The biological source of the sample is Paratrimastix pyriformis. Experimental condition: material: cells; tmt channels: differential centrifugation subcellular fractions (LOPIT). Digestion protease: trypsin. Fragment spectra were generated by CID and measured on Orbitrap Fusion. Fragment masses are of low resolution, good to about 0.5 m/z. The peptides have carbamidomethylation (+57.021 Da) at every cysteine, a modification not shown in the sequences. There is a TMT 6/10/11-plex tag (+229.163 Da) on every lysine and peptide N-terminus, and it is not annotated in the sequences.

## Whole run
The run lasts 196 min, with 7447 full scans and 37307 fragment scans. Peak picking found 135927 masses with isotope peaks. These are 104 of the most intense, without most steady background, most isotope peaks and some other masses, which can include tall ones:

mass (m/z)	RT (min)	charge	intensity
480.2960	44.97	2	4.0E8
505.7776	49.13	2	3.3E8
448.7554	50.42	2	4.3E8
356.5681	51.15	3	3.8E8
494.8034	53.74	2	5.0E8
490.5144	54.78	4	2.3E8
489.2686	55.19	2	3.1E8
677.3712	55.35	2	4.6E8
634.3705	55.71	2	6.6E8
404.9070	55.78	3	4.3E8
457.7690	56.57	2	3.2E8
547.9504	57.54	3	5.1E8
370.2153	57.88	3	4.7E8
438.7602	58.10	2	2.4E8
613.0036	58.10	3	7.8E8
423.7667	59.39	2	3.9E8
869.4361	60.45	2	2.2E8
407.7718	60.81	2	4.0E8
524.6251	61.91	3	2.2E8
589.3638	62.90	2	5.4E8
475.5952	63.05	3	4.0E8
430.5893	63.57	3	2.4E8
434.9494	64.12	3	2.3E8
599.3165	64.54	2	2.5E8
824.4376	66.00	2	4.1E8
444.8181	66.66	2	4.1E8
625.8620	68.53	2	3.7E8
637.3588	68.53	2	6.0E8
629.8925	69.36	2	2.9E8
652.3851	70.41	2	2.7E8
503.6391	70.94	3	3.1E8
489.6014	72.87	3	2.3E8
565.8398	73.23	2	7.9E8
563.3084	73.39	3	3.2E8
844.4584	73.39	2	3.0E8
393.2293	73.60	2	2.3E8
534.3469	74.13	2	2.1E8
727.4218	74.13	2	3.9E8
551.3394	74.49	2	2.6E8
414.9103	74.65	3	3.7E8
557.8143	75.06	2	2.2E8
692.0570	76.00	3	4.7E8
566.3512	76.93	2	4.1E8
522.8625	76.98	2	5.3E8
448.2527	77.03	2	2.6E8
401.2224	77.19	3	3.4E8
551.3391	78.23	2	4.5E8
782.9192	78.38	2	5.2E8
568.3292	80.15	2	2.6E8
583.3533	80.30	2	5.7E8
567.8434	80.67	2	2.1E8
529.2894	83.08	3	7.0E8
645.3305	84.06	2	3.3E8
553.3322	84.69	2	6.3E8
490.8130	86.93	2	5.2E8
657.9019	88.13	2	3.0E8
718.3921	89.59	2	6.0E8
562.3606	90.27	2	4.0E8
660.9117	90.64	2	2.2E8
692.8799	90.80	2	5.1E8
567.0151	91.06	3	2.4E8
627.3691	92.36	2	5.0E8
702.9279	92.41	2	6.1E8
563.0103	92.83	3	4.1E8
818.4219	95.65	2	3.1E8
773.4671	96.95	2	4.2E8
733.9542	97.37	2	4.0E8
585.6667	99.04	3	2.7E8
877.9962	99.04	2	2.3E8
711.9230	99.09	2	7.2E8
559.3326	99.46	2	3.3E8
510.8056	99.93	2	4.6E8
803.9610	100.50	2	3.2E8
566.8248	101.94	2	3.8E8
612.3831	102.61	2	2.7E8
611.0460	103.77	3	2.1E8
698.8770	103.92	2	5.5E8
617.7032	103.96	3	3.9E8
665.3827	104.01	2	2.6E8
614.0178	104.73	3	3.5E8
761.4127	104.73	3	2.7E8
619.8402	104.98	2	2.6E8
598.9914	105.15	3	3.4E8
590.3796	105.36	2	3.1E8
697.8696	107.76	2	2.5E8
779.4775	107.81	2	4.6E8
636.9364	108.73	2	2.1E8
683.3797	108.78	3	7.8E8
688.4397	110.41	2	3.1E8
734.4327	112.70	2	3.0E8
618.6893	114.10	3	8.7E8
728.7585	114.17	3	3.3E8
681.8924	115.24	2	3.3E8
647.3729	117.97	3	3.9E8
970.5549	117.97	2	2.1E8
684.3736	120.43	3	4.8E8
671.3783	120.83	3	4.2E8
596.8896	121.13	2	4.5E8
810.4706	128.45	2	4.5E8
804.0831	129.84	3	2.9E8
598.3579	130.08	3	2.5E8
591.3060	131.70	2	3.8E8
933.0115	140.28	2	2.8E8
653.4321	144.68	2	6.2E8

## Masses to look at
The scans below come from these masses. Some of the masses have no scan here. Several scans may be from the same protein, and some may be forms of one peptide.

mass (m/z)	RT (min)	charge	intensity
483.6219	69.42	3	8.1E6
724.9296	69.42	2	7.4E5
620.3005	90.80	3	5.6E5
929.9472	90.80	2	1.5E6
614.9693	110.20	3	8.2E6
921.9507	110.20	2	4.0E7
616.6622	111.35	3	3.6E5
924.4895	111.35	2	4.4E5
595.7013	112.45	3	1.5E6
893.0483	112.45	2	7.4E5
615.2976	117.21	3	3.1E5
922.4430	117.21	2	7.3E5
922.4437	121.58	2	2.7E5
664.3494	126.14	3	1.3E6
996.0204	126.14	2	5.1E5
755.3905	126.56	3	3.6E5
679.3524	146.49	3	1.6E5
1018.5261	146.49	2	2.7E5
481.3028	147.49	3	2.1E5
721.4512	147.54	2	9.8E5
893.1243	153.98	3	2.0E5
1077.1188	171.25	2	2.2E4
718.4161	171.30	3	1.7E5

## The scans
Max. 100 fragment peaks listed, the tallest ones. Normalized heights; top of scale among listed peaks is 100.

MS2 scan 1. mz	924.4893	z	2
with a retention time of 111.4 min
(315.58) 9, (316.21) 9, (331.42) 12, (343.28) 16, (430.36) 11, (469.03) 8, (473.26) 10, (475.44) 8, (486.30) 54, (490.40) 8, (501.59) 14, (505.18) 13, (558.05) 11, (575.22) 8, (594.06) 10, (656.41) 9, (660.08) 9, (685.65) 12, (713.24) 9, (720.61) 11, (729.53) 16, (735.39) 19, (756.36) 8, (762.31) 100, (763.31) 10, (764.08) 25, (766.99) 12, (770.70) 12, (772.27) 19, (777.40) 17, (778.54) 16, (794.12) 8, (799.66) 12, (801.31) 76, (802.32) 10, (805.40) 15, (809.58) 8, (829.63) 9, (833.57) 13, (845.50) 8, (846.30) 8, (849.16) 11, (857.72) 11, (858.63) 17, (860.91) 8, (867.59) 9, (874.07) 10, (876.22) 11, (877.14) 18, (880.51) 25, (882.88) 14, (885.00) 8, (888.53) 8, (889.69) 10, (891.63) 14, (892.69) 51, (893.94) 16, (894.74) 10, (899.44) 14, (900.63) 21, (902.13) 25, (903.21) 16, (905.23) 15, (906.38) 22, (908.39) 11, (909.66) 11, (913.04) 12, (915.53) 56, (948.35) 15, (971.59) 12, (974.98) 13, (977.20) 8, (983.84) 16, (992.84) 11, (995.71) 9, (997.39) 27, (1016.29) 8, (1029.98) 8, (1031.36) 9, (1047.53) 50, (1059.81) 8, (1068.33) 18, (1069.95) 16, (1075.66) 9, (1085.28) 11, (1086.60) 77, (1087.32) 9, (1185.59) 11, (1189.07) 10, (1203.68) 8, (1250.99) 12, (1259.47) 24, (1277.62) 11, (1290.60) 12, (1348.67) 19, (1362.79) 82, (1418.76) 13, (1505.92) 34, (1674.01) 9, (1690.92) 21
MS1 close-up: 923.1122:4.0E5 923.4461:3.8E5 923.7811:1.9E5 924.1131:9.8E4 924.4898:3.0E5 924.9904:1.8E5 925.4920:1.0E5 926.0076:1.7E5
Annotation: 486.30 = y4 | 762.31 = y6 | 948.35 = y8 | 1047.53 = y9 | 1290.60 = y11 | 1418.76 = y13 | 1505.92 = y14 | 343.28 = b1 | 430.36 = b2 | 801.31 = b6 | 900.63 = b7 | 971.59 = b8 | 1086.60 = b9 | 1362.79 = b11 | 1674.01 = b14 | 473.26 = a3 | 915.53 = precursor-H2O²⁺ | 763.31 = y6 13C | 802.32 = b6 13C
Likeliest peptide: ISAGQDVADFEPTLR
How sure: firm
Source protein: Nucleolar protein 58 (PAPYR_4660, A0ABQ8URK7)

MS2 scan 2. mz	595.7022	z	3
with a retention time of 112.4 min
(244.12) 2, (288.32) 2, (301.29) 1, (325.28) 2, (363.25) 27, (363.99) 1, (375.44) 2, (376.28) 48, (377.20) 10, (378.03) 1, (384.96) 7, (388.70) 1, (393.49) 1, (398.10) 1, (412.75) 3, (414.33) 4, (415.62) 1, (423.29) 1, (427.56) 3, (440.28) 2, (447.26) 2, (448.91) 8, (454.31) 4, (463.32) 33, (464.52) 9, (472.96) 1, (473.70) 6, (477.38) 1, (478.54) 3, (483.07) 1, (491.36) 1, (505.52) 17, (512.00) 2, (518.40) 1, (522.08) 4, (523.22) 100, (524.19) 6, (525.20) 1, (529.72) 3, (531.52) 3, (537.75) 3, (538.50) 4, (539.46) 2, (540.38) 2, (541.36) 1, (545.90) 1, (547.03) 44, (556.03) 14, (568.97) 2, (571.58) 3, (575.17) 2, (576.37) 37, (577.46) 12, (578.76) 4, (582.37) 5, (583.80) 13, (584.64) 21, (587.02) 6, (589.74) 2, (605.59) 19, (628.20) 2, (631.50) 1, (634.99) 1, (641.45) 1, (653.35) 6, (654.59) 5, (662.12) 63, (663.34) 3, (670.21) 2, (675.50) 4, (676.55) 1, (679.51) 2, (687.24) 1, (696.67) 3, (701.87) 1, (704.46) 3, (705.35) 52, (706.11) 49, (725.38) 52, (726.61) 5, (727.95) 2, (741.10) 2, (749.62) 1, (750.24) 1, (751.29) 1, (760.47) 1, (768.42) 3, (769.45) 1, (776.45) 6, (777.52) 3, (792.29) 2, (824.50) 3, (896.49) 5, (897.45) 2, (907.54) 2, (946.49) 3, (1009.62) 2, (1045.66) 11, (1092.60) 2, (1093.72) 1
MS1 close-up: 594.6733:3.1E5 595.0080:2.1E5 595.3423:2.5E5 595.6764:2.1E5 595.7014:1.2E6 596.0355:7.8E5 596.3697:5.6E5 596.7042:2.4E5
Annotation: 376.28 = y1 | 463.32 = y2 | 576.37 = y3 | 675.50 = y4 | 776.45 = y5 | 414.33 = b2 | 582.37 = b4 | 768.42 = b6 | 896.49 = b7 | 448.91 = b7²⁺ | 505.52 = b8²⁺ | 556.03 = b9²⁺ | 605.59 = b10²⁺ | 662.12 = b11²⁺ | 705.35 = b12²⁺ | 547.03 = b9-H2O²⁺ | 377.20 = y1 13C | 577.46 = y3 13C | 676.55 = y4 13C | 769.45 = b6 13C | 777.52 = y5 13C | 897.45 = b7 13C
Likeliest peptide: ALPAADQITVISK
How sure: good
Source protein: Nucleoside phosphatase GDA1/CD39 (PAPYR_6333, A0ABQ8UFK8)

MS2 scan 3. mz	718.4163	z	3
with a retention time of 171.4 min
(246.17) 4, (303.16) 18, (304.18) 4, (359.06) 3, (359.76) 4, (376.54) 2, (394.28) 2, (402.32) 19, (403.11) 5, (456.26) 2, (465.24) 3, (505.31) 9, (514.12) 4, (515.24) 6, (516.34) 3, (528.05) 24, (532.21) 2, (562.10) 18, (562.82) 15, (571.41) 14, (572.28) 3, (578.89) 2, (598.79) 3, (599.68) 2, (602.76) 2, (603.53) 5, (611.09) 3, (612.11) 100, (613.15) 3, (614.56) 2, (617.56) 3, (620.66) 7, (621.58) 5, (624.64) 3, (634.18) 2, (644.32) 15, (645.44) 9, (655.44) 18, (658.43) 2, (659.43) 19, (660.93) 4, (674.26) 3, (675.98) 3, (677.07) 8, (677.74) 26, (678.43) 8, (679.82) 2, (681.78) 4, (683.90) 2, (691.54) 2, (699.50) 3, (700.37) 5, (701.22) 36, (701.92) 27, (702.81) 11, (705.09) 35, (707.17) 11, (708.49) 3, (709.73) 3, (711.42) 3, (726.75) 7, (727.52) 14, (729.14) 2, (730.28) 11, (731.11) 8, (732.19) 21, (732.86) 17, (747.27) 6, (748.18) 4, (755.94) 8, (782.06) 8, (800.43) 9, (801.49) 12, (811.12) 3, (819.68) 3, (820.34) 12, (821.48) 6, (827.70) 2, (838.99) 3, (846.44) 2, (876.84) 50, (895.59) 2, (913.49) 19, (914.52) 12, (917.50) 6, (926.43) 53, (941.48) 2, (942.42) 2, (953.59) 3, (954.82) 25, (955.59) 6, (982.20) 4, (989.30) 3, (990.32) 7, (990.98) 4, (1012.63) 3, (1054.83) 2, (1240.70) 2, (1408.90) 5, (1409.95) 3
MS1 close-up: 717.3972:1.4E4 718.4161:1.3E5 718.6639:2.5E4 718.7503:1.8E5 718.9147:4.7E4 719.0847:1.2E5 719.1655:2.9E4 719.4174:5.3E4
Annotation: 246.17 = y2 | 303.16 = y3 | 402.32 = y4 | 515.24 = y5 | 644.32 = y6 | 701.22 = y7 | 800.43 = y8 | 913.49 = y9 | 1012.63 = y10 | 659.43 = b4 | 730.28 = b5 | 941.48 = b7 | 528.05 = b8²⁺ | 571.41 = b9²⁺ | 1240.70 = b10 | 677.74 = b11²⁺ | 820.34 = b14²⁺ | 876.84 = b15²⁺ | 926.43 = b16²⁺ | 954.82 = b17²⁺ | 612.11 = b10-H2O²⁺ | 532.21 = a3 | 914.52 = y9 13C
Likeliest peptide: MQAVAPNLSVLVGELVGAR
How sure: firm
Source protein: Nucleolar protein 58 (PAPYR_4660, A0ABQ8URK7)

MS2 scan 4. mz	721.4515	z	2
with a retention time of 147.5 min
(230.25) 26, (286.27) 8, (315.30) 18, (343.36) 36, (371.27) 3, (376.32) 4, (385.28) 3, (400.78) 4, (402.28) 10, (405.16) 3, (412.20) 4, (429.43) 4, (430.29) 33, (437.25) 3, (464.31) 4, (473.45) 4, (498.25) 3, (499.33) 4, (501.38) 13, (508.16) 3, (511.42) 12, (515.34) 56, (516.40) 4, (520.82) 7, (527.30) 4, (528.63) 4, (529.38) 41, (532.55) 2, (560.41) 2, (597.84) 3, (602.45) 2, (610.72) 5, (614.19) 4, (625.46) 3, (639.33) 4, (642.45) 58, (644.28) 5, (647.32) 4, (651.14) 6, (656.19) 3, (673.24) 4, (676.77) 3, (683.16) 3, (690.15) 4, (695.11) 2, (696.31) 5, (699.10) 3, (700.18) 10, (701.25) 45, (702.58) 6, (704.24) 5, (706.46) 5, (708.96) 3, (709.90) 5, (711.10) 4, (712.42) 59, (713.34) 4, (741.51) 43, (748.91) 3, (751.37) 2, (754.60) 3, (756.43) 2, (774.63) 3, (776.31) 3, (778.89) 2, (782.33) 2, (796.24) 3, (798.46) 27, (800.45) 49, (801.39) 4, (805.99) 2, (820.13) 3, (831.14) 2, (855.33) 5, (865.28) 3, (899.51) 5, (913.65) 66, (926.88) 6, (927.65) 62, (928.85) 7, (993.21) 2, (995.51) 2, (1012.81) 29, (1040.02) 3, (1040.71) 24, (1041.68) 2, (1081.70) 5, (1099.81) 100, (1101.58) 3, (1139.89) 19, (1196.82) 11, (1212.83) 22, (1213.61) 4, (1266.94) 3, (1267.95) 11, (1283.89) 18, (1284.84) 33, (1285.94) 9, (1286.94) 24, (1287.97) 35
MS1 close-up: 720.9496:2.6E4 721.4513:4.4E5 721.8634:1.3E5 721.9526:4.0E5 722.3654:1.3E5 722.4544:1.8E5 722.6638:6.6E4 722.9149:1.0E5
Relative to scan 3, the neutral mass is about 711.34 Da lighter. Shared peaks include that scan's y5, y7, y8, y9 and y10. Shifted by that mass: scan 3's b10 to 529.38 (b3 here).
Annotation: 515.34 = y5 | 701.25 = y7 | 800.45 = y8 | 913.65 = y9 | 1012.81 = y10 | 1099.81 = y11 | 343.36 = b1 | 430.29 = b2 | 529.38 = b3 | 642.45 = b4 | 741.51 = b5 | 798.46 = b6 | 927.65 = b7 | 1040.71 = b8 | 1139.89 = b9 | 1196.82 = b10 | 1267.95 = b11 | 286.27 = y3-NH3 | 385.28 = y4-NH3 | 1081.70 = y11-H2O | 511.42 = b3-H2O | 315.30 = a1 | 501.38 = a3 | 402.28 = y4 or a2 | 712.42 = precursor-H2O²⁺ | 516.40 = y5 13C | 801.39 = y8 13C | 928.85 = b7 13C | 1041.68 = b8 13C
Likeliest peptide: LSVLVGELVGAR
How sure: firm
Source protein: Nucleolar protein 58 (PAPYR_4660, A0ABQ8URK7)

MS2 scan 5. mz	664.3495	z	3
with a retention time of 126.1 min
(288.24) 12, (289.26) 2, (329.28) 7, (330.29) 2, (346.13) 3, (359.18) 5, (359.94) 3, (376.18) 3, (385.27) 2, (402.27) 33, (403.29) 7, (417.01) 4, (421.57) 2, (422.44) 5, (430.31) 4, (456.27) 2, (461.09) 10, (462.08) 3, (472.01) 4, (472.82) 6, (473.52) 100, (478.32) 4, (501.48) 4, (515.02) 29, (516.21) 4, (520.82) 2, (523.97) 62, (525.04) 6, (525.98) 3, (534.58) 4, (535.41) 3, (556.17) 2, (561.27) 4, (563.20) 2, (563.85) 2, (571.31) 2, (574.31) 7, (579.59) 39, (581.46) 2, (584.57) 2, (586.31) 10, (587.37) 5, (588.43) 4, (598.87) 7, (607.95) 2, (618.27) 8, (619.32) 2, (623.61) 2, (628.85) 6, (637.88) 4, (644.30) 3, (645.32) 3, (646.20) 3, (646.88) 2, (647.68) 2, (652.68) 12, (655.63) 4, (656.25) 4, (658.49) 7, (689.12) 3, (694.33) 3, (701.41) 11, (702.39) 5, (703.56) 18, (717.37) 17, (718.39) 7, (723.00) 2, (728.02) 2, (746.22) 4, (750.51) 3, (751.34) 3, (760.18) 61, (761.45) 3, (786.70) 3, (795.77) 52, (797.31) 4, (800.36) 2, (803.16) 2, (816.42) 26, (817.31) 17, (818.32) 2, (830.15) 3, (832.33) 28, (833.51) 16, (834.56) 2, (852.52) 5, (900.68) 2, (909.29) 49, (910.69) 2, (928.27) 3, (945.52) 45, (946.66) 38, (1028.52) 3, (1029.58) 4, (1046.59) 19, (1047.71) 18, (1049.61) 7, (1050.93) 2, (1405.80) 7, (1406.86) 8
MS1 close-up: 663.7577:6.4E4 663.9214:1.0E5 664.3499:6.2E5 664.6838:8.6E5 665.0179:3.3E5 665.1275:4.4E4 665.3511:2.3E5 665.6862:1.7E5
Annotation: 288.24 = y2 | 402.27 = y3 | 586.31 = y5 | 701.41 = y6 | 816.42 = y7 | 473.52 = y8²⁺ | 637.88 = y11²⁺ | 329.28 = b1 | 430.31 = b2 | 561.27 = b3 | 618.27 = b4 | 717.37 = b5 | 1405.80 = b11 | 703.56 = b11²⁺ | 760.18 = b12²⁺ | 795.77 = b13²⁺ | 909.29 = b15²⁺ | 456.27 = y4-NH3 | 515.02 = b8-H2O²⁺ or y9-H2O²⁺ | 523.97 = y9²⁺ or b8²⁺ | 832.33 = b6 or y15²⁺ | 945.52 = y8 or b7 | 1046.59 = b8 or y9 | 403.29 = y3 13C | 587.37 = y5 13C | 619.32 = b4 13C | 702.39 = y6 13C | 718.39 = b5 13C | 817.31 = y7 13C
Likeliest peptide: VTMGVDITEDDIANIR
How sure: firm
Source protein: Nucleolar protein 58 (PAPYR_4660, A0ABQ8URK7)

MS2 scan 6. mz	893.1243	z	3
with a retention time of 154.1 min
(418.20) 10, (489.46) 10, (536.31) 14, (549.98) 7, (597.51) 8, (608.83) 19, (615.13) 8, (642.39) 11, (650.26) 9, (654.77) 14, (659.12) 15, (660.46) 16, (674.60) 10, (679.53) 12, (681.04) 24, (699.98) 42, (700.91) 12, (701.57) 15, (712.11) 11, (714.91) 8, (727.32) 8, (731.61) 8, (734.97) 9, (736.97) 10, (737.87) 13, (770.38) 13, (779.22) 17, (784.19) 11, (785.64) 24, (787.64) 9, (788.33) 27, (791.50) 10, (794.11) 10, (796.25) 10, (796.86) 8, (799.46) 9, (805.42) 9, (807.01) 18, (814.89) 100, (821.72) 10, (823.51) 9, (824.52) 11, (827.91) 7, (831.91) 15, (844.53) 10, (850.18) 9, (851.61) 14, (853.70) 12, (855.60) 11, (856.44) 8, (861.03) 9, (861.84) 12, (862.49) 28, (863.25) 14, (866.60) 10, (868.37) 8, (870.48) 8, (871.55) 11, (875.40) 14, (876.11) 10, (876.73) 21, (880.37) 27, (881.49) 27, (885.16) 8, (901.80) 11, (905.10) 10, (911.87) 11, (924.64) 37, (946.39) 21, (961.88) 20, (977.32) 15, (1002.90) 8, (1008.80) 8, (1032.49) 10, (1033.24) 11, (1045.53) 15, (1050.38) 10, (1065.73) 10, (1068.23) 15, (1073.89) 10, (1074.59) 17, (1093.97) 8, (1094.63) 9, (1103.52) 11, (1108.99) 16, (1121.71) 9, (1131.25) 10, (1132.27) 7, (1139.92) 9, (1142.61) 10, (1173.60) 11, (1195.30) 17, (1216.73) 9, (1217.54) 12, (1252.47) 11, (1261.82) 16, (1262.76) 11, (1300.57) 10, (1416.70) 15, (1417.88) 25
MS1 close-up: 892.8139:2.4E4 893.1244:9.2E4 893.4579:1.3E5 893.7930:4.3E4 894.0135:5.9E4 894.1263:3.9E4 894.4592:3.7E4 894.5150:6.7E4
Annotation: 418.20 = y3 | 660.46 = y5 | 1032.49 = y8 | 1103.52 = y9 | 1261.82 = y11 | 681.04 = y12²⁺ | 731.61 = y13²⁺ | 1002.90 = b8 | 1216.73 = b10 | 1416.70 = b12 | 823.51 = b15²⁺ | 1195.30 = b21²⁺ | 1252.47 = b22²⁺ | 699.98 = b12-H2O²⁺ | 788.33 = y6 or b14²⁺ | 814.89 = b15-H2O²⁺ or b6 | 1262.76 = y11 13C
Likeliest peptide: VDALGESTDVTVGTAMLQQ(deam)LENR
How sure: tentative
Next best: VDALGESTDVTVGTAMLQ(deam)QLENR (speculative); VDALGESTDVTVGTAMLQQLEN(deam)R (speculative)
These differ only in where the modification sits.
Source protein: Nucleolar protein 58 (PAPYR_4660, A0ABQ8URK7)

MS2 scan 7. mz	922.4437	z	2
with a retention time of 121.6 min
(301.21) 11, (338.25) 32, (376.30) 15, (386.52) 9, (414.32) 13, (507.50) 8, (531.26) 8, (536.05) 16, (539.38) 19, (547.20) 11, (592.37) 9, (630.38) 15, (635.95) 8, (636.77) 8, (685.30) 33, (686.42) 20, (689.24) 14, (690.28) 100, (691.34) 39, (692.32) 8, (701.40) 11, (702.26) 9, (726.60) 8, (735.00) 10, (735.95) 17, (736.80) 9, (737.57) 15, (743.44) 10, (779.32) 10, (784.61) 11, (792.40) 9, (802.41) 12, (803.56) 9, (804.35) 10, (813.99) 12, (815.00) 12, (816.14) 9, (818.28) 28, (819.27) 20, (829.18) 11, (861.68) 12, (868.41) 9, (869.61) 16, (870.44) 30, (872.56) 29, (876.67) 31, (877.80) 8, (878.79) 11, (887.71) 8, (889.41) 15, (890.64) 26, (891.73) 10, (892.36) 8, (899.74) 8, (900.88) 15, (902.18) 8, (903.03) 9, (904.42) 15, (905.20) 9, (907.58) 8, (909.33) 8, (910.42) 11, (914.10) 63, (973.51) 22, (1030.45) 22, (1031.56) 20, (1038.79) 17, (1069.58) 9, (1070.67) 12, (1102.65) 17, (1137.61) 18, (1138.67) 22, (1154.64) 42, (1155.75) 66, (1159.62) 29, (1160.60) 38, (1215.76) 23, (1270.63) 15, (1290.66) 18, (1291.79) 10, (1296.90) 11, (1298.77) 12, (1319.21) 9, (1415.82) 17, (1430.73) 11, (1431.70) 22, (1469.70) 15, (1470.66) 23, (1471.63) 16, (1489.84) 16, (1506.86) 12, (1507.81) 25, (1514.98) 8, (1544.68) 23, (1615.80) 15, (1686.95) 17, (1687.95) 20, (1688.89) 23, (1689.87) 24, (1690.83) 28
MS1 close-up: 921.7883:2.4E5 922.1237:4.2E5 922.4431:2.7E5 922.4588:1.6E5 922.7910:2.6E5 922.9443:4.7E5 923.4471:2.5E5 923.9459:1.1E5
Annotation: 338.25 = y2 | 685.30 = y5 | 1155.75 = y9 | 1270.63 = y10 | 635.95 = y10²⁺ | 1430.73 = y11 | 301.21 = b1 | 414.32 = b2 | 689.24 = b4 | 818.28 = b5 | 1030.45 = b7 | 1159.62 = b8 | 1290.66 = b9 | 1506.86 = b11 | 909.33 = y7-H2O | 910.42 = y7-NH3 | 1291.79 = b9 13C
Likeliest peptide: ALCDQ(deam)VIEMSEYR
How sure: fair
Source protein: Nucleolar protein 58 (PAPYR_4660, A0ABQ8URK7), if the peptide is right

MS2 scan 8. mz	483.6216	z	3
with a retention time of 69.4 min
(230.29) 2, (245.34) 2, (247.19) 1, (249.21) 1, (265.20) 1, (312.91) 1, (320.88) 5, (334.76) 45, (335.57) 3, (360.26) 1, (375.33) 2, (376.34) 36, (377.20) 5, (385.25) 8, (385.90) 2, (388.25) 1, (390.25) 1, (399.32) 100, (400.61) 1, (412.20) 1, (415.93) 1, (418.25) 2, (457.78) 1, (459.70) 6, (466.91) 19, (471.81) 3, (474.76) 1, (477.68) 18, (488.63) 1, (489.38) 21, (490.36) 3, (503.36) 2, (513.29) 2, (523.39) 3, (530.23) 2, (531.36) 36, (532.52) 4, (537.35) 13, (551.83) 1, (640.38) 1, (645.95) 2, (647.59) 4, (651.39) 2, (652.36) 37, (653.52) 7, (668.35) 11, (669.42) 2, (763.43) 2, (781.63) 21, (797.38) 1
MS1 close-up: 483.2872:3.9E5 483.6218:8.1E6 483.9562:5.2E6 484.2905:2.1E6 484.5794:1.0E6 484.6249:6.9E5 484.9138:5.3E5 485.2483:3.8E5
Annotation: 376.34 = y1 | 489.38 = y2 | 652.36 = y3 | 781.63 = y4 | 459.70 = y5²⁺ | 418.25 = b2 | 531.36 = b3 | 668.35 = b4 | 334.76 = b4²⁺ | 399.32 = b5²⁺ | 537.35 = b7²⁺ | 513.29 = b3-H2O | 471.81 = b6-H2O²⁺ | 503.36 = a3 | 477.68 = precursor-H2O³⁺ | 377.20 = y1 13C | 490.36 = y2 13C | 532.52 = b3 13C | 653.52 = y3 13C | 669.42 = b4 13C
Likeliest peptide: TSLHEYLK
How sure: firm
Source protein: Nucleolar protein 58 (PAPYR_4660, A0ABQ8URK7)

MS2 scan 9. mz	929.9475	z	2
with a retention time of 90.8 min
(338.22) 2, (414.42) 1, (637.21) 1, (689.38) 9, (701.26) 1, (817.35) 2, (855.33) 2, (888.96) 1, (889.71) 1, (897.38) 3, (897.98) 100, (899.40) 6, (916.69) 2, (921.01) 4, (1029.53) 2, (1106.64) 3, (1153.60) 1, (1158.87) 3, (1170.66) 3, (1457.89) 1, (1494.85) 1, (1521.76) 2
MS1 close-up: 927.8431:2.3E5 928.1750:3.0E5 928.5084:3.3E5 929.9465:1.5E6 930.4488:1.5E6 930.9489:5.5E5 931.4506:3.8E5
Annotation: 338.22 = y2 | 701.26 = y5 | 1170.66 = y9 | 414.42 = b2 | 689.38 = b4 | 817.35 = b5 | 916.69 = b6 | 1029.53 = b7 | 1158.87 = b8 | 1521.76 = b11 | 899.40 = b6-NH3 | 921.01 = precursor-H2O²⁺
Likeliest peptide: ALCDQVIEM(ox)SEYR
How sure: firm
Source protein: Nucleolar protein 58 (PAPYR_4660, A0ABQ8URK7)

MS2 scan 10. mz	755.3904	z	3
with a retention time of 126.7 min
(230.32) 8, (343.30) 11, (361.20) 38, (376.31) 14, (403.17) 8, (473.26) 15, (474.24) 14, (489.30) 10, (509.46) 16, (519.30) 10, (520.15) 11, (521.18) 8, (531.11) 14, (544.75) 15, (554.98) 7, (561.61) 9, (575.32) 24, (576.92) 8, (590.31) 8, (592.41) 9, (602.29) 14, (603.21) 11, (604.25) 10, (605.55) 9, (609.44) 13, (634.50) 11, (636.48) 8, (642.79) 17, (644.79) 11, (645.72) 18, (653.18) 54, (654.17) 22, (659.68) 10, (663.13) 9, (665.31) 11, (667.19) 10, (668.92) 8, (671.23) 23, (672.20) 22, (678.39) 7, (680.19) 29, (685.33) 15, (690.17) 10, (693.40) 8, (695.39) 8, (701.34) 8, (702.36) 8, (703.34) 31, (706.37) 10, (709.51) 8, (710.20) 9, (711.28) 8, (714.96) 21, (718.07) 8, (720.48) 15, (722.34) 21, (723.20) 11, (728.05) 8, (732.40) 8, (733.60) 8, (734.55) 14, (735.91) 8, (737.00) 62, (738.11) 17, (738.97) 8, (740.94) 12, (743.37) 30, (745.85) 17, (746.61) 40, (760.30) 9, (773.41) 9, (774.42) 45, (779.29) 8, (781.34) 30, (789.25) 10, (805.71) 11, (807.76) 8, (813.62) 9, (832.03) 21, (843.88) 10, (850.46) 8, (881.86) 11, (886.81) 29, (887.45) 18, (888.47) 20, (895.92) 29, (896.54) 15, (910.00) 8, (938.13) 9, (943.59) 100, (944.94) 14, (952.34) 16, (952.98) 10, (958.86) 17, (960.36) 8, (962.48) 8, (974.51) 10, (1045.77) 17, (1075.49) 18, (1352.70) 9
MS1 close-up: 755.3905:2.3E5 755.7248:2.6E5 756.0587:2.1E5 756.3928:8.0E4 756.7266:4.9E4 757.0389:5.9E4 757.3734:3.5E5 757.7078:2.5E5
Annotation: 361.20 = y2 | 474.24 = y3 | 575.32 = y4 | 703.34 = y5 | 774.42 = y6 | 887.45 = y7 | 974.51 = y8 | 544.75 = b9²⁺ | 602.29 = b10²⁺ | 645.72 = b11²⁺ | 745.85 = b13²⁺ | 781.34 = b14²⁺ | 895.92 = b16²⁺ | 1045.77 = b18²⁺ | 737.00 = b13-H2O²⁺ | 943.59 = b17-H2O²⁺ | 685.33 = b5 or y5-H2O
Likeliest peptide: ISPSASNMADSSLAQTLWR
How sure: firm
Source protein: Cation channel sperm-associated protein subunit gamma (PAPYR_3365, A0ABQ8UQN5)

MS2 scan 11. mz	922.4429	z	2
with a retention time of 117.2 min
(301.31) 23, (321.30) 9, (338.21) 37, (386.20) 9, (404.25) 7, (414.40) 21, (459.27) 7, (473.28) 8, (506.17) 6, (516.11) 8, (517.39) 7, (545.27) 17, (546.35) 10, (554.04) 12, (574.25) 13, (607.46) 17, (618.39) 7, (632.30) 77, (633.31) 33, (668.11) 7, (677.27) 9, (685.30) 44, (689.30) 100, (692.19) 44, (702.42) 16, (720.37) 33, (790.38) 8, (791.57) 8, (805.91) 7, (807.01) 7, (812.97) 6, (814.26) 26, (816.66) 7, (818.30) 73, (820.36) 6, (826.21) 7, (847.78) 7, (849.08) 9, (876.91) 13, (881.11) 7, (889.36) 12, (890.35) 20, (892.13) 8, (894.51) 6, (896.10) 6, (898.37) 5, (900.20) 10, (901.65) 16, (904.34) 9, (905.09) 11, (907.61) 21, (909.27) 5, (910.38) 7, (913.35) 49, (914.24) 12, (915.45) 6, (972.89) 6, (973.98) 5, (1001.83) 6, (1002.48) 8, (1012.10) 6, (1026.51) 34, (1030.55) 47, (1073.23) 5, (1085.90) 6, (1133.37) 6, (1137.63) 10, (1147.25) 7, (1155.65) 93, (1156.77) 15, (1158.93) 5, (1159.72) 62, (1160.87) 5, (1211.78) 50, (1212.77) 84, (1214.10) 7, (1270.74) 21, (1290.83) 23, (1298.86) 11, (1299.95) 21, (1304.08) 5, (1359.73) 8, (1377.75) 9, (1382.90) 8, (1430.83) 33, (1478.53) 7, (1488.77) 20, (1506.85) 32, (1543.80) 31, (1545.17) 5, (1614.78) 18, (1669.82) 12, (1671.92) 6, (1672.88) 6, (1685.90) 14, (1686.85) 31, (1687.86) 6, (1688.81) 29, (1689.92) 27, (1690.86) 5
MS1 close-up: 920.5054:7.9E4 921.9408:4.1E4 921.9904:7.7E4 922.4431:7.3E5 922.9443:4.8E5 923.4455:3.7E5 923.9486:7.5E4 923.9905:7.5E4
Relative to scan 9, the neutral mass is about 15.01 Da lighter. The peaks in common include scan 9's b2, b4 and y2. Moved by the same mass: scan 9's b11 to 1506.85, y9 to 1155.65.
Annotation: 338.21 = y2 | 685.30 = y5 | 814.26 = y6 | 1026.51 = y8 | 1155.65 = y9 | 1270.74 = y10 | 1430.83 = y11 | 1543.80 = y12 | 301.31 = b1 | 414.40 = b2 | 574.25 = b3 | 689.30 = b4 | 818.30 = b5 | 1030.55 = b7 | 1159.72 = b8 | 1290.83 = b9 | 1377.75 = b10 | 1506.85 = b11 | 1669.82 = b12 | 321.30 = y2-NH3 | 910.38 = y7-NH3 | 1137.63 = y9-H2O | 1359.73 = b10-H2O | 1488.77 = b11-H2O | 386.20 = a2 | 790.38 = a5 | 913.35 = precursor-H2O²⁺ | 1156.77 = y9 13C | 1160.87 = b8 13C
Likeliest peptide: ALCDQ(deam)VIEMSEYR
How sure: firm
Source protein: Nucleolar protein 58 (PAPYR_4660, A0ABQ8URK7)

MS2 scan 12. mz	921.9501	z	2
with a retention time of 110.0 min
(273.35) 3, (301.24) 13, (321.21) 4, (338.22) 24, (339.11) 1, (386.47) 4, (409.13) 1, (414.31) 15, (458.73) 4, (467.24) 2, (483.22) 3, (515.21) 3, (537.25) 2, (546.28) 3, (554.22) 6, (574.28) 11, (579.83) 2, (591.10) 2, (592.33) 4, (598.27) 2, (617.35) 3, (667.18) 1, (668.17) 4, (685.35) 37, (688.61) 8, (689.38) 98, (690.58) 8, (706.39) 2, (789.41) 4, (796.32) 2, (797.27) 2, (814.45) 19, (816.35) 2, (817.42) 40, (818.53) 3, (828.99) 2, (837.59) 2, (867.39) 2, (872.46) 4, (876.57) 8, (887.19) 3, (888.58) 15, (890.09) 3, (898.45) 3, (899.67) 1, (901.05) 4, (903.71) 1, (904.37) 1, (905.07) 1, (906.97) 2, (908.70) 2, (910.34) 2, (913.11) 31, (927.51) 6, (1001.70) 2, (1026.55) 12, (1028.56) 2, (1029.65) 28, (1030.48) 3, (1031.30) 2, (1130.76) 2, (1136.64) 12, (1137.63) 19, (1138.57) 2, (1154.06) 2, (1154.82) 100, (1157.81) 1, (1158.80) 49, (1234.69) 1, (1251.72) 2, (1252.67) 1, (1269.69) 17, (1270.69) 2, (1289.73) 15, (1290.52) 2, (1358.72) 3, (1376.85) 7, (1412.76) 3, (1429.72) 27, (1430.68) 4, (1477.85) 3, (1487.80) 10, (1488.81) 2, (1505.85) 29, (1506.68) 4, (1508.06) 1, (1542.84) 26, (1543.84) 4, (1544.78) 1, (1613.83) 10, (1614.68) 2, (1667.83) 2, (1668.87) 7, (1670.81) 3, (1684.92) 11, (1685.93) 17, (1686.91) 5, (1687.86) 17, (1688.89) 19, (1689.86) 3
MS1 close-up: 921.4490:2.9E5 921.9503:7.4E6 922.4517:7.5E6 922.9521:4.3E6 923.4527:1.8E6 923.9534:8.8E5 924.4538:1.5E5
Relative to scan 11, this peptide measures about 0.99 Da lighter. The peaks in common include scan 11's b1, b2, b3, b4, y2, y5, y6 and y8.
Annotation: 338.22 = y2 | 554.22 = y4 | 685.35 = y5 | 814.45 = y6 | 927.51 = y7 | 1026.55 = y8 | 1154.82 = y9 | 1269.69 = y10 | 1429.72 = y11 | 1542.84 = y12 | 301.24 = b1 | 414.31 = b2 | 574.28 = b3 | 689.38 = b4 | 817.42 = b5 | 1029.65 = b7 | 1158.80 = b8 | 1289.73 = b9 | 1376.85 = b10 | 1505.85 = b11 | 1668.87 = b12 | 321.21 = y2-NH3 | 537.25 = y4-NH3 | 796.32 = y6-H2O | 1136.64 = y9-H2O | 1137.63 = y9-NH3 | 1251.72 = y10-H2O | 1412.76 = y11-NH3 | 1358.72 = b10-H2O | 1487.80 = b11-H2O | 273.35 = a1 | 386.47 = a2 | 789.41 = a5 | 888.58 = a6 | 1130.76 = a8 | 1477.85 = a11 | 913.11 = precursor-H2O²⁺ | 690.58 = b4 13C | 818.53 = b5 13C | 1030.48 = b7 13C | 1138.57 = y9-NH3 13C | 1270.69 = y10 13C | 1430.68 = y11 13C | 1506.68 = b11 13C | 1543.84 = y12 13C
Likeliest peptide: ALCDQVIEMSEYR
How sure: firm
Source protein: Nucleolar protein 58 (PAPYR_4660, A0ABQ8URK7)

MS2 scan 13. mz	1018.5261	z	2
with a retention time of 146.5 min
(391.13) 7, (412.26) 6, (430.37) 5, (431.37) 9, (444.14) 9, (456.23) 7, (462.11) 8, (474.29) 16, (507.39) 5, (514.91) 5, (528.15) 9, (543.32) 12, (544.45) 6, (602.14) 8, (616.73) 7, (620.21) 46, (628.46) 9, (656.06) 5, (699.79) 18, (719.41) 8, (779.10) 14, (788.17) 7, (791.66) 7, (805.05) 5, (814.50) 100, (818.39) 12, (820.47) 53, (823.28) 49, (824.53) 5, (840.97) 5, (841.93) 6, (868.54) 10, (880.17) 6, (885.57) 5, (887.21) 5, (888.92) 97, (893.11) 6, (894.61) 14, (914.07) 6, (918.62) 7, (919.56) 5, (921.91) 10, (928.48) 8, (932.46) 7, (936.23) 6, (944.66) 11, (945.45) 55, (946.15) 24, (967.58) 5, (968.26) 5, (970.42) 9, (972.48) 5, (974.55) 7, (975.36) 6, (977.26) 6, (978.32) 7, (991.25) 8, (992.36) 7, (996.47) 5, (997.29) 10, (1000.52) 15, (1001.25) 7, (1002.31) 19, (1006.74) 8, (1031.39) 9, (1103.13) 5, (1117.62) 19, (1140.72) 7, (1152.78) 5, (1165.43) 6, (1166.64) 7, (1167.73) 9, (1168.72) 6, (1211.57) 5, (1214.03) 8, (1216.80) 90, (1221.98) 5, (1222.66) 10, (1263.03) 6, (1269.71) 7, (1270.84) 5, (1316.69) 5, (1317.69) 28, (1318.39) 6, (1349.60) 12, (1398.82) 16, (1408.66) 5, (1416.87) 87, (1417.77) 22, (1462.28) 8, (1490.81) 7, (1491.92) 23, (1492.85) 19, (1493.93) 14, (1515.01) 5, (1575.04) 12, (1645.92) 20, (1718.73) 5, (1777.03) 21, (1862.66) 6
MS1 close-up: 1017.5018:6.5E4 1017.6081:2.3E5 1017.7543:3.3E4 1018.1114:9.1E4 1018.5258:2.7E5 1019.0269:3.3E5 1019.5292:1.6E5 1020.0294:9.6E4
Annotation: 391.13 = y3 | 462.11 = y4 | 620.21 = y6 | 719.41 = y7 | 820.47 = y8 | 1222.66 = y12 | 1408.66 = y14 | 628.46 = b4 | 814.50 = b6 | 1117.62 = b9 | 1216.80 = b10 | 1317.69 = b11 | 1416.87 = b12 | 1575.04 = b14 | 1645.92 = b15 | 1777.03 = b16 | 1398.82 = b12-H2O | 974.55 = a8 | 444.14 = b2 or y4-H2O | 1417.77 = b12 13C
Likeliest peptide: VDALGESTDVTVGTAMLQ
How sure: firm
Source protein: Nucleolar protein 58 (PAPYR_4660, A0ABQ8URK7)

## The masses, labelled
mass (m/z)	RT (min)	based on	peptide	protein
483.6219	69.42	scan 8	TSLHEYLK	Nucleolar protein 58 (A0ABQ8URK7)
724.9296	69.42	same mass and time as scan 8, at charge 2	TSLHEYLK	Nucleolar protein 58 (A0ABQ8URK7)
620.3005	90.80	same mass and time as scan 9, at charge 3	ALCDQVIEM(ox)SEYR	Nucleolar protein 58 (A0ABQ8URK7)
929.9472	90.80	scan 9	ALCDQVIEM(ox)SEYR	Nucleolar protein 58 (A0ABQ8URK7)
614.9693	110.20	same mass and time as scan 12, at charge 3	ALCDQVIEMSEYR	Nucleolar protein 58 (A0ABQ8URK7)
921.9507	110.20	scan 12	ALCDQVIEMSEYR	Nucleolar protein 58 (A0ABQ8URK7)
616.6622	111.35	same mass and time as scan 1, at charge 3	ISAGQDVADFEPTLR	Nucleolar protein 58 (A0ABQ8URK7)
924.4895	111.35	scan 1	ISAGQDVADFEPTLR	Nucleolar protein 58 (A0ABQ8URK7)
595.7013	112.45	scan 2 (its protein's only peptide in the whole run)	ALPAADQITVISK	Nucleoside phosphatase GDA1/CD39 (A0ABQ8UFK8) (rests on one peptide)
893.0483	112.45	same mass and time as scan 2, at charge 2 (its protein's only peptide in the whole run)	ALPAADQITVISK	Nucleoside phosphatase GDA1/CD39 (A0ABQ8UFK8) (rests on one peptide)
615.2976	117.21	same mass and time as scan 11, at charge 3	ALCDQ(deam)VIEMSEYR	Nucleolar protein 58 (A0ABQ8URK7)
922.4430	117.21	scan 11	ALCDQ(deam)VIEMSEYR	Nucleolar protein 58 (A0ABQ8URK7)
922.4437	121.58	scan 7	ALCDQ(deam)VIEMSEYR (uncertain)	Nucleolar protein 58 (A0ABQ8URK7), if the peptide is right
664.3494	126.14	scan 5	VTMGVDITEDDIANIR	Nucleolar protein 58 (A0ABQ8URK7)
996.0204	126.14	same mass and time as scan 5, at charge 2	VTMGVDITEDDIANIR	Nucleolar protein 58 (A0ABQ8URK7)
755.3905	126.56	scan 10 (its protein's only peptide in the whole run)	ISPSASNMADSSLAQTLWR	Cation channel sperm-associated protein subunit gamma (A0ABQ8UQN5) (rests on one peptide)
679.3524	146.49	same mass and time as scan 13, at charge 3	VDALGESTDVTVGTAMLQ	Nucleolar protein 58 (A0ABQ8URK7)
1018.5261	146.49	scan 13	VDALGESTDVTVGTAMLQ	Nucleolar protein 58 (A0ABQ8URK7)
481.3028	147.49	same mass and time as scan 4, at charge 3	LSVLVGELVGAR	Nucleolar protein 58 (A0ABQ8URK7)
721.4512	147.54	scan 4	LSVLVGELVGAR	Nucleolar protein 58 (A0ABQ8URK7)
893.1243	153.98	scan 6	VDALGESTDVTVGTAMLQQ(deam)LENR (site uncertain)	Nucleolar protein 58 (A0ABQ8URK7)
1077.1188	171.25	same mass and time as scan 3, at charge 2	MQAVAPNLSVLVGELVGAR	Nucleolar protein 58 (A0ABQ8URK7)
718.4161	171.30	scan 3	MQAVAPNLSVLVGELVGAR	Nucleolar protein 58 (A0ABQ8URK7)

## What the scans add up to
- Scans 1, 3, 4, 5, 6, 8, 9, 11, 12 and 13: 8 peptides of Nucleolar protein 58 (PAPYR_4660, A0ABQ8URK7). These scans cover residues 26-40, 234-270, 273-291 and 366-388 of its 445 residues. Scan 7 may belong here too.